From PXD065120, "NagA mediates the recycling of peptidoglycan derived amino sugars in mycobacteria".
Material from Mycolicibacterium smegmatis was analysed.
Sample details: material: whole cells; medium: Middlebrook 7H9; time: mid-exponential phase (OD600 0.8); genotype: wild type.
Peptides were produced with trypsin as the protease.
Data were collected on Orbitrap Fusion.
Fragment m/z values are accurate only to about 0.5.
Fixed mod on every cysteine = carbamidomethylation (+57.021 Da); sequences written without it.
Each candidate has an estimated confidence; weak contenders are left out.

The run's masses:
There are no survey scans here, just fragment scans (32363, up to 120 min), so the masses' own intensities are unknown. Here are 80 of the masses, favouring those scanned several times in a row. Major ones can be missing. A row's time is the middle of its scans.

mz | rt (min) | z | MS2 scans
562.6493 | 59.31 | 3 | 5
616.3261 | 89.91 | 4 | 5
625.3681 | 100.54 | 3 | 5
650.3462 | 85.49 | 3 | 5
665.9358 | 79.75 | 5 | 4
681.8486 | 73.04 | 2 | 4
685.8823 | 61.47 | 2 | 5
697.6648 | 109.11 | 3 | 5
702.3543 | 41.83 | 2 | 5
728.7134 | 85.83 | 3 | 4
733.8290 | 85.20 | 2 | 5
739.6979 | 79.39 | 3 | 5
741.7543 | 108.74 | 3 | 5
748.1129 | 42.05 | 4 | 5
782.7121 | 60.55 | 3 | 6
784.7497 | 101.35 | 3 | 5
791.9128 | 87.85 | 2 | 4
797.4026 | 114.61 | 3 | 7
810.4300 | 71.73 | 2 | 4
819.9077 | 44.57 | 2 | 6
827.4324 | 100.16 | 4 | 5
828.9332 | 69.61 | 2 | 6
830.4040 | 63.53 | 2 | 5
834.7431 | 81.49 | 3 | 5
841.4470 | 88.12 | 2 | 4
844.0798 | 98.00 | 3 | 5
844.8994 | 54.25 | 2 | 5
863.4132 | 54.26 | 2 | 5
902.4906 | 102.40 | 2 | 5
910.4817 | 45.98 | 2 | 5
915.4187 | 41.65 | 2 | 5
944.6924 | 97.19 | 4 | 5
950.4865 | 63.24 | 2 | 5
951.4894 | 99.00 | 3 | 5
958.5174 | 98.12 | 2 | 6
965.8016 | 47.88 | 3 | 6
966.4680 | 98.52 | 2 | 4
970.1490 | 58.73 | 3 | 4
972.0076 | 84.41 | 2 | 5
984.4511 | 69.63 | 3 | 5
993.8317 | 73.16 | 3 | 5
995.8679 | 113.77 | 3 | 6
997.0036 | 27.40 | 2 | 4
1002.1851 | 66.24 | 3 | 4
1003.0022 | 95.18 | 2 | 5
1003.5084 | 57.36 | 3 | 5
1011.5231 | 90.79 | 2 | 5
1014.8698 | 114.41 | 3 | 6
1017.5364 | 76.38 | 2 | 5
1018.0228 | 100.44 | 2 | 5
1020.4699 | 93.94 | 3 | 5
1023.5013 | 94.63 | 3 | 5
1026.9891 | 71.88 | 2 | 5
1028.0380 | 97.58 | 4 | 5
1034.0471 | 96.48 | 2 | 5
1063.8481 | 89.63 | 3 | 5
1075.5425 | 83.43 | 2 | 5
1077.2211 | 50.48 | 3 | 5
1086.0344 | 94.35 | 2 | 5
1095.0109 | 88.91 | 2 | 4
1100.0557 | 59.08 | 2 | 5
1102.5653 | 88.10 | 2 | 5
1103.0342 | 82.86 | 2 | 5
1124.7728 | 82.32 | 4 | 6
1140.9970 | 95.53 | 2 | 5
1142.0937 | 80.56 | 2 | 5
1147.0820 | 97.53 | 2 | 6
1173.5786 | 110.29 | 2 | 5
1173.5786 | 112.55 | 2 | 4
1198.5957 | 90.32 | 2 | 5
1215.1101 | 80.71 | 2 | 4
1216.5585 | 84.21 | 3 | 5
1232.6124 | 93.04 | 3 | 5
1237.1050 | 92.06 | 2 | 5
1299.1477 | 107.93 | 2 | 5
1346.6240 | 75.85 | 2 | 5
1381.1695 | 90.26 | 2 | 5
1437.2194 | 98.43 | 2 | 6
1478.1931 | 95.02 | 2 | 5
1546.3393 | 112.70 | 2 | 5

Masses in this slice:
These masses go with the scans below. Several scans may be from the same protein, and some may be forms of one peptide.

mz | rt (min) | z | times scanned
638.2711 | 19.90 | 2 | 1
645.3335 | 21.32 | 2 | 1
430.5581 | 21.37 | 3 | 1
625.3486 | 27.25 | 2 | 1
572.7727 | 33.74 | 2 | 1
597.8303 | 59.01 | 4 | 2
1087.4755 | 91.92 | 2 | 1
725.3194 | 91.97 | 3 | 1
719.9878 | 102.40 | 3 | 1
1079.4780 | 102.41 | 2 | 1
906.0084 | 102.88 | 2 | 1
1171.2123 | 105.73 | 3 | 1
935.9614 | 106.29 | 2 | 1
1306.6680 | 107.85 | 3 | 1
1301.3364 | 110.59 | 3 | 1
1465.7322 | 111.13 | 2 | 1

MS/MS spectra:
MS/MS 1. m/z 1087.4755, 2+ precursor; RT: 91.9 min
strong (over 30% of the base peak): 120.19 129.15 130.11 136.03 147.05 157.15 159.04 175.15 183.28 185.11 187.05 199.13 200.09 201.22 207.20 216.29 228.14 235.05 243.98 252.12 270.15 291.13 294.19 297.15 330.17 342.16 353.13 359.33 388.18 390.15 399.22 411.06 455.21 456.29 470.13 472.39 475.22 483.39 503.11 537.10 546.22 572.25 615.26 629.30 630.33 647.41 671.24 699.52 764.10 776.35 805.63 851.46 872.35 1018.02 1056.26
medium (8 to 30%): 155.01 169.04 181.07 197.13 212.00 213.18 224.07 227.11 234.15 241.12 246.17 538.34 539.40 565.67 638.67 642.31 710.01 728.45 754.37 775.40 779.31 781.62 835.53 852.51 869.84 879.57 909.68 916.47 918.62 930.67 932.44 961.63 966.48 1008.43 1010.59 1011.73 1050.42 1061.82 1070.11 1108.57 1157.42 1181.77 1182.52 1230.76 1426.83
Explained peaks:
ion	m/z
y1 +K	147.05
y2 +F	294.19
y4 +DY	572.25
y5 +G	629.30
y6 +F	776.35
y8 +FS	1010.59
b2 +HN	252.12
b3 +T	353.13
b5 +FF	647.41
b6 +Q	775.40
b9 +M(ox)AG	1050.42
y1-H2O	129.15
b2-H2O	234.15
b2-NH3	235.05
a2	224.07
F immonium	120.19
Y immonium	136.03
y5 M+1	630.33
Possible sequences:
  HNTFFQM(ox)AGNFSFGDYFK | 0.99

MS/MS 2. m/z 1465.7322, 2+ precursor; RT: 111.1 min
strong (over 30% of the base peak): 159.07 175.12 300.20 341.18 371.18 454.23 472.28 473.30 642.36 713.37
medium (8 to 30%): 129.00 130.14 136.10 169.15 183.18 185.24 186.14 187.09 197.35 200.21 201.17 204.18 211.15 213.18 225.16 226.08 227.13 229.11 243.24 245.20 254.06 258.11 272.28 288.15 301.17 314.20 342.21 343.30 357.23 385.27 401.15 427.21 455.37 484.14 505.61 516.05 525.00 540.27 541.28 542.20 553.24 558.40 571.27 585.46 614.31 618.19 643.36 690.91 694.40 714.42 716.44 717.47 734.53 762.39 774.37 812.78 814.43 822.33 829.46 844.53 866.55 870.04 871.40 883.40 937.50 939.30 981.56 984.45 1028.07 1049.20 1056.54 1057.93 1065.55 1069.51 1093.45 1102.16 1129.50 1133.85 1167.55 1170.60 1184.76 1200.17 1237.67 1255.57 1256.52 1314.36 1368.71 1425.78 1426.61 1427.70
Explained peaks:
ion	m/z
y1 +R	175.12
y5	585.46
y6 +G	642.36
y7 +A	713.37
y10 +QEV	1069.51
y11 +W	1255.57
y12 +L	1368.71
y13 +G	1425.78
y16^2+ +EAI	870.04
b2 +LW	300.20
b3 +A	371.18
b5 +TV	571.27
b6 +Y	734.53
y3-H2O	357.23
y11-H2O	1237.67
b4-H2O	454.23
b5-H2O	553.24
b6-H2O	716.44
b7-H2O	829.46
y4 or b4	472.28
Y immonium	136.10
W immonium	159.07
y6 M+1	643.36
y7 M+1	714.42
b6-H2O M+1	717.47
y11 M+1	1256.52
Possible sequences:
  LWATVYLDDDEAIGLWQEVAGLPAER | 0.99

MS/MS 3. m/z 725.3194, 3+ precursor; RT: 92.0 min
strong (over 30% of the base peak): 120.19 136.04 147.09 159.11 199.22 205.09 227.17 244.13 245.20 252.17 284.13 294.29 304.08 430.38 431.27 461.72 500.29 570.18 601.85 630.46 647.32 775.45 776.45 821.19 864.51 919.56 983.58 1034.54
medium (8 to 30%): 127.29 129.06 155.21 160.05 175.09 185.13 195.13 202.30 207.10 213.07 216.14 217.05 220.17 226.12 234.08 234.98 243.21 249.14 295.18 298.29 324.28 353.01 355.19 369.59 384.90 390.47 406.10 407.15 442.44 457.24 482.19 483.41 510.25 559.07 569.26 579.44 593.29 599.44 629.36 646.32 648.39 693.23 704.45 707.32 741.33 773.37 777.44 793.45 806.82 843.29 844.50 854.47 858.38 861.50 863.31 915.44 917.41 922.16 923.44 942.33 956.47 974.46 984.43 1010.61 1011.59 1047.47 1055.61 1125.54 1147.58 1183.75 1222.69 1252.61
Same neutral mass as scan 1, at another charge and at about the same time. The peaks in common include scan 1's b2, b5, b6, y1, y2, y5, y6 and y8.
Explained peaks:
ion	m/z
y1 +K	147.09
y2 +F	294.29
y3 +Y	457.24
y5 +GD	629.36
y6 +F	776.45
y7 +S	863.31
y8 +F	1010.61
y11 +AGN	1252.61
b2 +HN	252.17
b4 +TF	500.29
b5 +F	647.32
b5^2+	324.28
b6 +Q	775.45
b7^2+ +M(ox)	461.72
b13^2+	773.37
F immonium	120.19
Y immonium	136.04
b5 M+1	648.39
y6 M+1	777.44
y8 M+1	1011.59
Possible sequences:
  HNTFFQM(ox)AGNFSFGDYFK | 0.99

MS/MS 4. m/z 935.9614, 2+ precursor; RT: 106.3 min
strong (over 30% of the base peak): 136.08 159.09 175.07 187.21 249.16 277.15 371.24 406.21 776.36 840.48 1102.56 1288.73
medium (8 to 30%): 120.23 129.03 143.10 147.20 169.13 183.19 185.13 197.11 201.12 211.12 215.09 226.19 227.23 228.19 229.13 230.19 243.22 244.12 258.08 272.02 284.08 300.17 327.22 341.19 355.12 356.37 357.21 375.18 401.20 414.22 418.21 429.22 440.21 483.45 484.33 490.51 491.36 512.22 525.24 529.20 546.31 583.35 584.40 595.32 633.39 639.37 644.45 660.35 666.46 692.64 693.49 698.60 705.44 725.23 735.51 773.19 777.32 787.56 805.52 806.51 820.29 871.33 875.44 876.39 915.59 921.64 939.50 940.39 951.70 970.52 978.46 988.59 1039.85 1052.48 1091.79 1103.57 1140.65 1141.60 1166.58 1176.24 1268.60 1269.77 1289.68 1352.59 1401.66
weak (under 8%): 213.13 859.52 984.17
Explained peaks:
ion	m/z
y1 +R	175.07
y3 +NE	418.21
y4 +Q	546.31
y6 +FM(ox)	840.48
y7 +V	939.50
y8 +L	1052.48
y9 +N	1166.58
y10 +W	1352.59
b2 +YI	277.15
b3 +E	406.21
b5 +IW	705.44
y3-NH3	401.20
y4-NH3	529.20
a2	249.16
a4	491.36
F immonium	120.23
W immonium	159.09
y7 M+1	940.39
Possible sequences:
  YIEIWNLVFM(ox)QNER | 0.99

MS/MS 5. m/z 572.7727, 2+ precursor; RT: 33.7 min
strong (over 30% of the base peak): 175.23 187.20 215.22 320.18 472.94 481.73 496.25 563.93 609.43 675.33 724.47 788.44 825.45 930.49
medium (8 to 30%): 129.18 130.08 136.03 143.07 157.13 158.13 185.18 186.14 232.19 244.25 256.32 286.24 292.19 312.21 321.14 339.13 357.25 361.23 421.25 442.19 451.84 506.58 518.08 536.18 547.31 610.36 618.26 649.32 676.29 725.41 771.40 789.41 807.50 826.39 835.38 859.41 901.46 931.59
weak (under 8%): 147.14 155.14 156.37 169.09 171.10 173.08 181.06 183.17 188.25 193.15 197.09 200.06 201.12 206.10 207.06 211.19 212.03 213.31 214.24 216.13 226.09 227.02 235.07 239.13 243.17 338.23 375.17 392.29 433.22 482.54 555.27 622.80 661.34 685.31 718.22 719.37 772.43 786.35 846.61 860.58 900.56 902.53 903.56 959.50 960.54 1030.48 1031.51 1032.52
Explained peaks:
ion	m/z
y1 +R	175.23
y2 +Y	338.23
y4 +SA	496.25
y5 +L	609.43
y6 +D	724.47
y7 +T	825.45
y8^2+ +H	481.73
b2 +(pyro)-QA	183.17
b3 +H	320.18
b4 +T	421.25
b5 +D	536.18
b6 +L	649.32
b8 +SA	807.50
y1-H2O	157.13
y1-NH3	158.13
y3-NH3	392.29
a2	155.14
a3	292.19
parent-H2O^2+	563.93
Y immonium	136.03
y5 M+1	610.36
y6 M+1	725.41
y7 M+1	826.39
Possible sequences:
  (pyro)-QAHTDLSAYR | 0.99

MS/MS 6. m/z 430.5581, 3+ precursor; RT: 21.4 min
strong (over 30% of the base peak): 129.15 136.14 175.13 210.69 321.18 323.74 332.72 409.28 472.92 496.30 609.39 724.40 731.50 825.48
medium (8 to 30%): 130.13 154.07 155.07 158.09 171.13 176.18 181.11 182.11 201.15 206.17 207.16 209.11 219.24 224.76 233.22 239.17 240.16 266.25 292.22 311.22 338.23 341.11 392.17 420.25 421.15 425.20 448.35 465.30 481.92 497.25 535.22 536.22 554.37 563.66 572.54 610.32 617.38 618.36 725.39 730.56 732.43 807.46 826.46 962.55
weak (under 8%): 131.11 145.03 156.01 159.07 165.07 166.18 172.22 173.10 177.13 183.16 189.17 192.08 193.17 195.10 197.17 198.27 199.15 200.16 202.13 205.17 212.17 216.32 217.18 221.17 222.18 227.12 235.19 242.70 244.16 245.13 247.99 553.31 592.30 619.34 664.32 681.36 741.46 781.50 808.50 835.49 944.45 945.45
Relative to scan 5, this peptide measures about 145.12 Da heavier. Shared peaks include scan 5's y1, y2, y4, y5, y6, y7 and y8^2+. Shifted by that mass: that scan's b3 to 465.30 (b4 here), b5 to 681.36 (b6 here).
Explained peaks:
ion	m/z
y1 +R	175.13
y2 +Y	338.23
y3 +A	409.28
y3^2+	205.17
y4 +S	496.30
y5 +L	609.39
y6 +D	724.40
y7 +T	825.48
y8 +H	962.55
y8^2+	481.92
b2^2+ +KQ	129.15
b4 +AH	465.30
b4^2+	233.22
b6 +TD	681.36
y1-NH3	158.09
y7-H2O	807.46
y8-H2O	944.45
b2-H2O	239.17
b2-NH3	240.16
b3-NH3	311.22
b6-NH3	664.32
Y immonium	136.14
y4 M+1	497.25
y5 M+1	610.32
y6 M+1	725.39
y7-H2O M+1	808.50
y7 M+1	826.46
Possible sequences:
  KQAHTDLSAYR | 0.99

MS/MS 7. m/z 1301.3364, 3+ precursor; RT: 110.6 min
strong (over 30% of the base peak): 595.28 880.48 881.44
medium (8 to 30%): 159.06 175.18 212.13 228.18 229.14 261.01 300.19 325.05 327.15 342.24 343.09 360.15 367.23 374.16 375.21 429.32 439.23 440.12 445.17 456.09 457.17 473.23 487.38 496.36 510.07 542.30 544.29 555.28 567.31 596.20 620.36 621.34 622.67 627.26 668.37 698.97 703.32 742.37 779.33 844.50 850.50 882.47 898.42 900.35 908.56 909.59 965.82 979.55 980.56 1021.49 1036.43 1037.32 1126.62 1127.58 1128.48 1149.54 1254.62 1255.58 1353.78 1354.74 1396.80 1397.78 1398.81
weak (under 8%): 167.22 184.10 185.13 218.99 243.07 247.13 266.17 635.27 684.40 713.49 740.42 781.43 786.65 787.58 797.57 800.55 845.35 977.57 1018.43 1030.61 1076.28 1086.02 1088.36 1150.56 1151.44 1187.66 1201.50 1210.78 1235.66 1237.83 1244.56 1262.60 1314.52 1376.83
Explained peaks:
ion	m/z
y1 +R	175.18
y3 +GQ	360.15
y4 +L	473.23
y5 +F	620.36
y7 +PY	880.48
y8 +V	979.55
y9 +F	1126.62
y10 +Q	1254.62
y11 +V	1353.78
b3 +AGH	266.17
b4 +T	367.23
b4^2+	184.10
b5 +E	496.36
b6 +V	595.28
b8 +PS	779.33
b9 +A	850.50
b11 +SV	1036.43
b12 +I	1149.54
b13 +L	1262.60
b19^2+	965.82
b11-H2O	1018.43
a6	567.31
b6 M+1	596.20
y7 M+1	881.44
y8 M+1	980.56
b11 M+1	1037.32
y9 M+1	1127.58
b12 M+1	1150.56
y10 M+1	1255.58
Possible sequences:
  AGHTEVPSASVILDDPNLLFVNAGMVQFVPYFLGQR | 0.99

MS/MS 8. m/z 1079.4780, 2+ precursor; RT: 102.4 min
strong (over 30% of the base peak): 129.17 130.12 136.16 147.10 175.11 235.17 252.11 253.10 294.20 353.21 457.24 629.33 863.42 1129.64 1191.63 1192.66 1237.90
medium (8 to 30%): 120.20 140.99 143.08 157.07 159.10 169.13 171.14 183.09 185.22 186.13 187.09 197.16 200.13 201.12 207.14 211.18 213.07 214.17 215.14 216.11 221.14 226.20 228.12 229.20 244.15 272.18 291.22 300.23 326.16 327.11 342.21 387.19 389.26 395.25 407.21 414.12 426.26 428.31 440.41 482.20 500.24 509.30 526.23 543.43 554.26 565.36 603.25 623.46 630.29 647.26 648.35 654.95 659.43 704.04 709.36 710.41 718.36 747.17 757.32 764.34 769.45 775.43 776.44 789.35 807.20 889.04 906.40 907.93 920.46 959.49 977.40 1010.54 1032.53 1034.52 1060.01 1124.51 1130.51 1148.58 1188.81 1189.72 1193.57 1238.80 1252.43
Relative to scan 3, the neutral mass is about 15.99 Da lighter. The peaks in common include scan 3's y1, y2, y3, y5, y6, y7, y8 and y11.
Explained peaks:
ion	m/z
y1 +K	147.10
y2 +F	294.20
y3 +Y	457.24
y5 +GD	629.33
y6 +F	776.44
y7 +S	863.42
y8 +F	1010.54
y9 +N	1124.51
y11 +AG	1252.43
b2 +HN	252.11
b3 +T	353.21
b4 +F	500.24
b5 +F	647.26
b6 +Q	775.43
b7 +M	906.40
b8 +A	977.40
b9 +G	1034.52
b10 +N	1148.58
y1-H2O	129.17
b2-NH3	235.17
b4-H2O	482.20
b6-H2O	757.32
b8-H2O	959.49
F immonium	120.20
Y immonium	136.16
Possible sequences:
  HNTFFQMAGNFSFGDYFK | 0.99

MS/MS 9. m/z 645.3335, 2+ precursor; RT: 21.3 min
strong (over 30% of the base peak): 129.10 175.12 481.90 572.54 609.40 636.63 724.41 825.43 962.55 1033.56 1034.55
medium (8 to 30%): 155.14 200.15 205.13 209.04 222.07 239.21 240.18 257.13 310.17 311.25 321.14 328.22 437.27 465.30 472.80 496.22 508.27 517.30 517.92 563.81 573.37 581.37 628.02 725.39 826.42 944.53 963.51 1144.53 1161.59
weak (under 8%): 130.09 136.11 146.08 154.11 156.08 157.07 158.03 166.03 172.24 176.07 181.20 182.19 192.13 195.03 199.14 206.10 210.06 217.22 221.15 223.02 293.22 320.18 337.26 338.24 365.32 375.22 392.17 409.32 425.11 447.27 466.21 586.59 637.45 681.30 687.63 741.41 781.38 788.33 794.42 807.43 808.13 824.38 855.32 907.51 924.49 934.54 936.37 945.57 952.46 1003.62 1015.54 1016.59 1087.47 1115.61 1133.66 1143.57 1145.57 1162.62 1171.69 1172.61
Same neutral mass as scan 6, in a different charge state and at about the same time. Recurring here: that scan's y2, y3, y4, y5, y6, y7, y8 and y8^2+.
Explained peaks:
ion	m/z
y1 +R	175.12
y2 +Y	338.24
y3 +A	409.32
y4 +S	496.22
y5 +L	609.40
y6 +D	724.41
y7 +T	825.43
y8 +H	962.55
y8^2+	481.90
y9 +A	1033.56
y9^2+	517.30
y10 +Q	1161.59
y10^2+	581.37
b2 +KQ	257.13
b3 +A	328.22
b4 +H	465.30
b6 +TD	681.30
b7 +L	794.42
b9 +SA	952.46
b10 +Y	1115.61
y2-H2O	320.18
y2-NH3	321.14
y7-H2O	807.43
y8-H2O	944.53
y8-H2O^2+	472.80
y9-H2O	1015.54
y9-H2O^2+	508.27
y10-H2O	1143.57
y10-NH3	1144.53
y10-H2O^2+	572.54
b2-H2O	239.21
b3-H2O	310.17
b4-H2O	447.27
b9-H2O	934.54
a4	437.27
a9	924.49
parent-H2O^2+	636.63
Y immonium	136.11
b4 M+1	466.21
y6 M+1	725.39
y7 M+1	826.42
y8 M+1	963.51
y9 M+1	1034.55
y10-NH3 M+1	1145.57
y10 M+1	1162.62
Possible sequences:
  KQAHTDLSAYR | 0.99

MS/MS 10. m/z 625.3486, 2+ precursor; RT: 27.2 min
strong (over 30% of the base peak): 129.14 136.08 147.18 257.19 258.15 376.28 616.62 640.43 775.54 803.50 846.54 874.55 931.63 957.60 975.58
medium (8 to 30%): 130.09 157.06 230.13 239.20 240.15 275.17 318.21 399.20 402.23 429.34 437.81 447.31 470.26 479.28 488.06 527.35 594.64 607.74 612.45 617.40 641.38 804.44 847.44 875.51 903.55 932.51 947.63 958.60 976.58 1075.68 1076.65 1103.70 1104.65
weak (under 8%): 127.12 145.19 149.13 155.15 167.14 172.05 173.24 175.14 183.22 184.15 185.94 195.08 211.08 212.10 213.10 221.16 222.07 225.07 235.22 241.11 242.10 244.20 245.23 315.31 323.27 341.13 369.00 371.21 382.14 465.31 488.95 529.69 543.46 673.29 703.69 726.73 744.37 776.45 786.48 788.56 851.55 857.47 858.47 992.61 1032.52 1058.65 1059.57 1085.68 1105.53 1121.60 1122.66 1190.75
Explained peaks:
ion	m/z
y1 +K	147.18
y2 +K	275.17
y3 +T	376.28
y4 +A	447.31
b7	803.50
b8 +A	874.55
b8^2+	437.81
b9 +T	975.58
b10 +K	1103.70
y1-H2O	129.14
y2-H2O	257.19
y4-H2O	429.34
b7-NH3	786.48
b8-NH3	857.47
b9-H2O	957.60
b10-H2O	1085.68
a10	1075.68
parent-H2O^2+	616.62
b7 M+1	804.44
b8-NH3 M+1	858.47
b8 M+1	875.51
b9-H2O M+1	958.60
b9 M+1	976.58
b10 M+1	1104.65
Possible sequences:
  LFEDAARATKK | 0.80
  LFDEAARATKK | 0.05
Two adjacent residues could be the other way round.

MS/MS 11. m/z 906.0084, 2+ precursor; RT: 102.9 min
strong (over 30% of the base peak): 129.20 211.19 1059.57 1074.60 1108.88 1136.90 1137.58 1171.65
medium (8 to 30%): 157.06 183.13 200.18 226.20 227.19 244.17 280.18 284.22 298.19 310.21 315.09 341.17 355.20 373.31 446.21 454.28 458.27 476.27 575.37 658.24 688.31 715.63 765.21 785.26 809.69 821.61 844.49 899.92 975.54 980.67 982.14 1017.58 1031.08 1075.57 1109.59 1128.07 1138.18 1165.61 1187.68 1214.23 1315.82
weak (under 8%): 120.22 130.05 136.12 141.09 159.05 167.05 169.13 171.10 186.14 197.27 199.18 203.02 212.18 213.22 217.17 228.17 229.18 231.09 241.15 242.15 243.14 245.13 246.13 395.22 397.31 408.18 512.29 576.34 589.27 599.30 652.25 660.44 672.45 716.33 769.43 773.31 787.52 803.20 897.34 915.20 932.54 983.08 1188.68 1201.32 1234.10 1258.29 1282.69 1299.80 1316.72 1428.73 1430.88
Explained peaks:
ion	m/z
y4	446.21
y6 +LI	672.45
y7 +D	787.52
y8 +G	844.49
y9 +M	975.54
y10 +V	1074.60
y11 +P	1171.65
y12 +Q	1299.80
y13 +E	1428.73
b2 +LL	227.19
b3 +G	284.22
b5 +VE	512.29
y1-H2O	157.06
y7-H2O	769.43
y12-NH3	1282.69
a2	199.18
a4	355.20
y10 M+1	1075.57
Possible sequences:
  LLGVEQPVMGDLIATVR | 0.90

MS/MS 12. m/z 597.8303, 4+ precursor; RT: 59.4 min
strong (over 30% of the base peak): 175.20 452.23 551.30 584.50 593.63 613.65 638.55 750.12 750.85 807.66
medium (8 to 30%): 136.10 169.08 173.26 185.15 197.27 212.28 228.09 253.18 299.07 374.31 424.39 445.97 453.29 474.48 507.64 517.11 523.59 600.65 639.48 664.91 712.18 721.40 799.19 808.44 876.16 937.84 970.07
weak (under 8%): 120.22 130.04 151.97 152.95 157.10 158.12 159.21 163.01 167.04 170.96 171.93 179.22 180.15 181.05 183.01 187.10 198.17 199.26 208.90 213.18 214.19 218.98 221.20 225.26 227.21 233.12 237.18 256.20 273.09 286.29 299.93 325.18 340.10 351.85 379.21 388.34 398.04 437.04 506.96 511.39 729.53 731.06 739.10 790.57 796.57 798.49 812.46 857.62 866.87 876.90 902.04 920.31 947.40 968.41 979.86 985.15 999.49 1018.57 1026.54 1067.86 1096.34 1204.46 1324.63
Explained peaks:
ion	m/z
y1 +R	175.20
y7	857.62
y8^2+ +R	507.64
y10^2+ +AD	600.65
y11^2+ +E	664.91
y12^2+ +L	721.40
y13^2+ +G	750.12
y14^2+ +D	807.66
y15^2+ +H	876.16
y15^3+	584.50
y16^3+ +S	613.65
y18^2+ +VV	1018.57
b2 +RV	256.20
b4 +PV	452.23
b5 +V	551.30
b6 +S	638.55
b8^2+ +HD	445.97
b9 +G	947.40
b9^2+	474.48
y1-H2O	157.10
y1-NH3	158.12
y2-NH3	273.09
a2	228.09
a3	325.18
a4	424.39
parent-H2O^4+	593.63
b4 M+1	453.29
Possible sequences:
  RVPVVSHDGLEADRVELILDR | 0.99

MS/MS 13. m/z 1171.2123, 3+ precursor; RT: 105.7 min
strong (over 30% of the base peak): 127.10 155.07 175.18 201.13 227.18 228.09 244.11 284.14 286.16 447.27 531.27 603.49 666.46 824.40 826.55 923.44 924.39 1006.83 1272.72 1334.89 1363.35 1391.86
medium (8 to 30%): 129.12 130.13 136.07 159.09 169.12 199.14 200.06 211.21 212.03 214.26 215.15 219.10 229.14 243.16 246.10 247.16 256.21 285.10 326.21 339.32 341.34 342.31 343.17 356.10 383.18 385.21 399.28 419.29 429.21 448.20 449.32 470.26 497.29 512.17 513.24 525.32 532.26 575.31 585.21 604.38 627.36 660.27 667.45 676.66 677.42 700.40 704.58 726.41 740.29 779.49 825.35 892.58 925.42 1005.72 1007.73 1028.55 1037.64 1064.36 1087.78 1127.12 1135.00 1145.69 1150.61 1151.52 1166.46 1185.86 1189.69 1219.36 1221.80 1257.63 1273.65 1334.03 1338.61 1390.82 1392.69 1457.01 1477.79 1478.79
Explained peaks:
ion	m/z
y1 +R	175.18
y5	677.42
y5^2+	339.32
y6 +F	824.40
y7 +V	923.44
y9 +NL	1150.61
y23^2+	1390.82
b2 +GP	155.07
b3 +E	284.14
b4 +Y	447.27
b13	1257.63
y2-H2O	286.16
y5-NH3	660.27
b4-H2O	429.21
a2	127.10
a3	256.21
a6	575.31
Y immonium	136.07
W immonium	159.09
y9 M+1	1151.52
Possible sequences:
  GPEYGVEGGPEANEDRYIEIWNLVFMQNER | 0.90

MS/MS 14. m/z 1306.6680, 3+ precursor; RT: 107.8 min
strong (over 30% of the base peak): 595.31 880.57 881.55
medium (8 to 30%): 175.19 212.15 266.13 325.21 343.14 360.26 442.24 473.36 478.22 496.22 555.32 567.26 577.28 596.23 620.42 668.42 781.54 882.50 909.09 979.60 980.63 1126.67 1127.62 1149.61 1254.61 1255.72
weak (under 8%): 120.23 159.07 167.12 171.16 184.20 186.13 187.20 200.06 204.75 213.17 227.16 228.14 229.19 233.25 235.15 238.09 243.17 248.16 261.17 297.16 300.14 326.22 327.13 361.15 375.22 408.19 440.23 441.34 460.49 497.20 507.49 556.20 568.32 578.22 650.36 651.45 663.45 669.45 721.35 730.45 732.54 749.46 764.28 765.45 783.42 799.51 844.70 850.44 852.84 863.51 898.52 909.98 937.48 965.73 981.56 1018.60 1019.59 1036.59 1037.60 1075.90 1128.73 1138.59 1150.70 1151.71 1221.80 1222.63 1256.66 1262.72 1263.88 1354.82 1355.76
Relative to scan 7, the neutral mass is about 15.99 Da heavier. The peaks in common include scan 7's y1, y3, y4, y5, y7, y8, y9 and y10.
Explained peaks:
ion	m/z
y1 +R	175.19
y3 +GQ	360.26
y4 +L	473.36
y5 +F	620.42
y6 +Y	783.42
y7 +P	880.57
y8 +V	979.60
y9 +F	1126.67
y10 +Q	1254.61
b3 +AGH	266.13
b5 +TE	496.22
b6 +V	595.31
b9 +PSA	850.44
b10 +S	937.48
b11 +V	1036.59
b12 +I	1149.61
b13 +L	1262.72
b18^2+	909.09
b19^2+ +L	965.73
y3-NH3	343.14
y6-H2O	765.45
y7-NH3	863.51
b3-H2O	248.16
b5-H2O	478.22
b6-H2O	577.28
a6	567.26
F immonium	120.23
y3 M+1	361.15
b5 M+1	497.20
b6 M+1	596.23
y8 M+1	980.63
b11 M+1	1037.60
b12 M+1	1150.70
y10 M+1	1255.72
b13 M+1	1263.88
Possible sequences:
  AGHTEVPSASVILDDPNLLFVNAGM(ox)VQFVPYFLGQR | 0.99

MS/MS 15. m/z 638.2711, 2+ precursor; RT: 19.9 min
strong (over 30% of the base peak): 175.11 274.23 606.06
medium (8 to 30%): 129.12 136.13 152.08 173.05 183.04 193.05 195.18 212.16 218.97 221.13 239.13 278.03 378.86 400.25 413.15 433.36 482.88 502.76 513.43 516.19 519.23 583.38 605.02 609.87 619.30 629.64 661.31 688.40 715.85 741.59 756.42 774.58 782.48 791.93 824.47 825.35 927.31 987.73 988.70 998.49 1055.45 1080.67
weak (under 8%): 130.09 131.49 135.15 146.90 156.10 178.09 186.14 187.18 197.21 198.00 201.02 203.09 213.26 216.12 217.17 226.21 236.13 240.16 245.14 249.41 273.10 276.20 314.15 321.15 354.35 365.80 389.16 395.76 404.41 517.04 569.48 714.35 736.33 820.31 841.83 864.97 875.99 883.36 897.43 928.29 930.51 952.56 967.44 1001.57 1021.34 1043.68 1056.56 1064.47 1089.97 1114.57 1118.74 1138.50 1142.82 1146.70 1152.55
Explained peaks:
ion	m/z
y1 +R	175.11
y2 +V	274.23
y5 +DDD	619.30
y6 +H	756.42
y6^2+	378.86
y8 +GN	927.31
y9 +A	998.49
y10 +G	1055.45
y11^2+ +Y	609.87
b2 +GY	221.13
b3 +G	278.03
b2-H2O	203.09
a2	193.05
a4	321.15
Y immonium	136.13
y8 M+1	928.29
y10 M+1	1056.56
Possible sequences:
  GYGAGNHDDDVR | 0.99

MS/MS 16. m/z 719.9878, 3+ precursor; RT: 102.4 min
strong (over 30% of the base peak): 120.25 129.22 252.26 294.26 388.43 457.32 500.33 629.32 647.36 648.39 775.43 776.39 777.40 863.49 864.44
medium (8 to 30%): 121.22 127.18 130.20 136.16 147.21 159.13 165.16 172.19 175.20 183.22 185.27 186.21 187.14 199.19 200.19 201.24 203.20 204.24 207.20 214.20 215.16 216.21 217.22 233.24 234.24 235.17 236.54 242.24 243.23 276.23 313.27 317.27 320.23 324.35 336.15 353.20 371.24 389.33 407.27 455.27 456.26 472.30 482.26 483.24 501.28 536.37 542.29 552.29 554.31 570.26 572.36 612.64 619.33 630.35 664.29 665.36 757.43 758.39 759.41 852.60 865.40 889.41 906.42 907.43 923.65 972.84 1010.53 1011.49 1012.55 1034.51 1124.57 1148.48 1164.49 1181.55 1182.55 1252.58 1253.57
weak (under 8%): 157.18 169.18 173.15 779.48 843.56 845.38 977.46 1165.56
Same neutral mass as scan 8, in a different charge state and at about the same time. Shared peaks include scan 8's y2, y3, y5, y6, y7, y8, y9 and y11.
Explained peaks:
ion	m/z
y1 +K	147.21
y2 +F	294.26
y3 +Y	457.32
y4 +D	572.36
y5 +G	629.32
y6 +F	776.39
y7 +S	863.49
y8 +F	1010.53
y9 +N	1124.57
y10 +G	1181.55
y11 +A	1252.58
b2 +HN	252.26
b3 +T	353.20
b4 +F	500.33
b5 +F	647.36
b5^2+	324.35
b6 +Q	775.43
b6^2+	388.43
b7 +M	906.42
b8 +A	977.46
b9 +G	1034.51
b10 +N	1148.48
y1-H2O	129.22
y2-H2O	276.23
y7-H2O	845.38
b3-NH3	336.15
b4-H2O	482.26
b6-H2O	757.43
b7-NH3	889.41
a4	472.30
a5	619.33
b6-NH3 or y6-H2O	758.39
F immonium	120.25
Y immonium	136.16
b4 M+1	501.28
y6 M+1	777.40
y7 M+1	864.44
b7 M+1	907.43
y10 M+1	1182.55
Possible sequences:
  HNTFFQMAGNFSFGDYFK | 0.99

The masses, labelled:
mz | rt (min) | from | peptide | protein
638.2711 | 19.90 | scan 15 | GYGAGNHDDDVR | alaS
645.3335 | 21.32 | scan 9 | KQAHTDLSAYR | alaS
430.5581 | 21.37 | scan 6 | KQAHTDLSAYR | alaS
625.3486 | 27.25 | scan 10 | LFEDAARATKK (uncertain) | alaS, if the peptide is right
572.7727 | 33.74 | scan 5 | (pyro)-QAHTDLSAYR | alaS
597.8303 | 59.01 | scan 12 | RVPVVSHDGLEADRVELILDR | alaS
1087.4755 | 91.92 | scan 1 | HNTFFQM(ox)AGNFSFGDYFK | alaS
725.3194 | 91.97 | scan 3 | HNTFFQM(ox)AGNFSFGDYFK | alaS
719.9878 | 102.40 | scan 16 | HNTFFQMAGNFSFGDYFK | alaS
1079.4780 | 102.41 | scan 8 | HNTFFQMAGNFSFGDYFK | alaS
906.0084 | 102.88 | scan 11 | LLGVEQPVMGDLIATVR | alaS
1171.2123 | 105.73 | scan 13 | GPEYGVEGGPEANEDRYIEIWNLVFMQNER | alaS
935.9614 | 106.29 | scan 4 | YIEIWNLVFM(ox)QNER | alaS
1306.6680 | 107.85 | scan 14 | AGHTEVPSASVILDDPNLLFVNAGM(ox)VQFVPYFLGQR | alaS
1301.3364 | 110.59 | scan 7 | AGHTEVPSASVILDDPNLLFVNAGMVQFVPYFLGQR | alaS
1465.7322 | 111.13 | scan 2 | LWATVYLDDDEAIGLWQEVAGLPAER | alaS

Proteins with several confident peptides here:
- Scans 1, 2, 3, 4, 5, 6, 7, 8, 9, 11, 12, 13, 14, 15 and 16: 10 peptides of Alanine--tRNA ligase (alaS, A0QWQ4). These scans cover residues 17-52, 80-97, 124-149, 179-208, 267-278, 321-337, 445-455 and 486-506 of its 896 residues. Scan 10 may belong here too.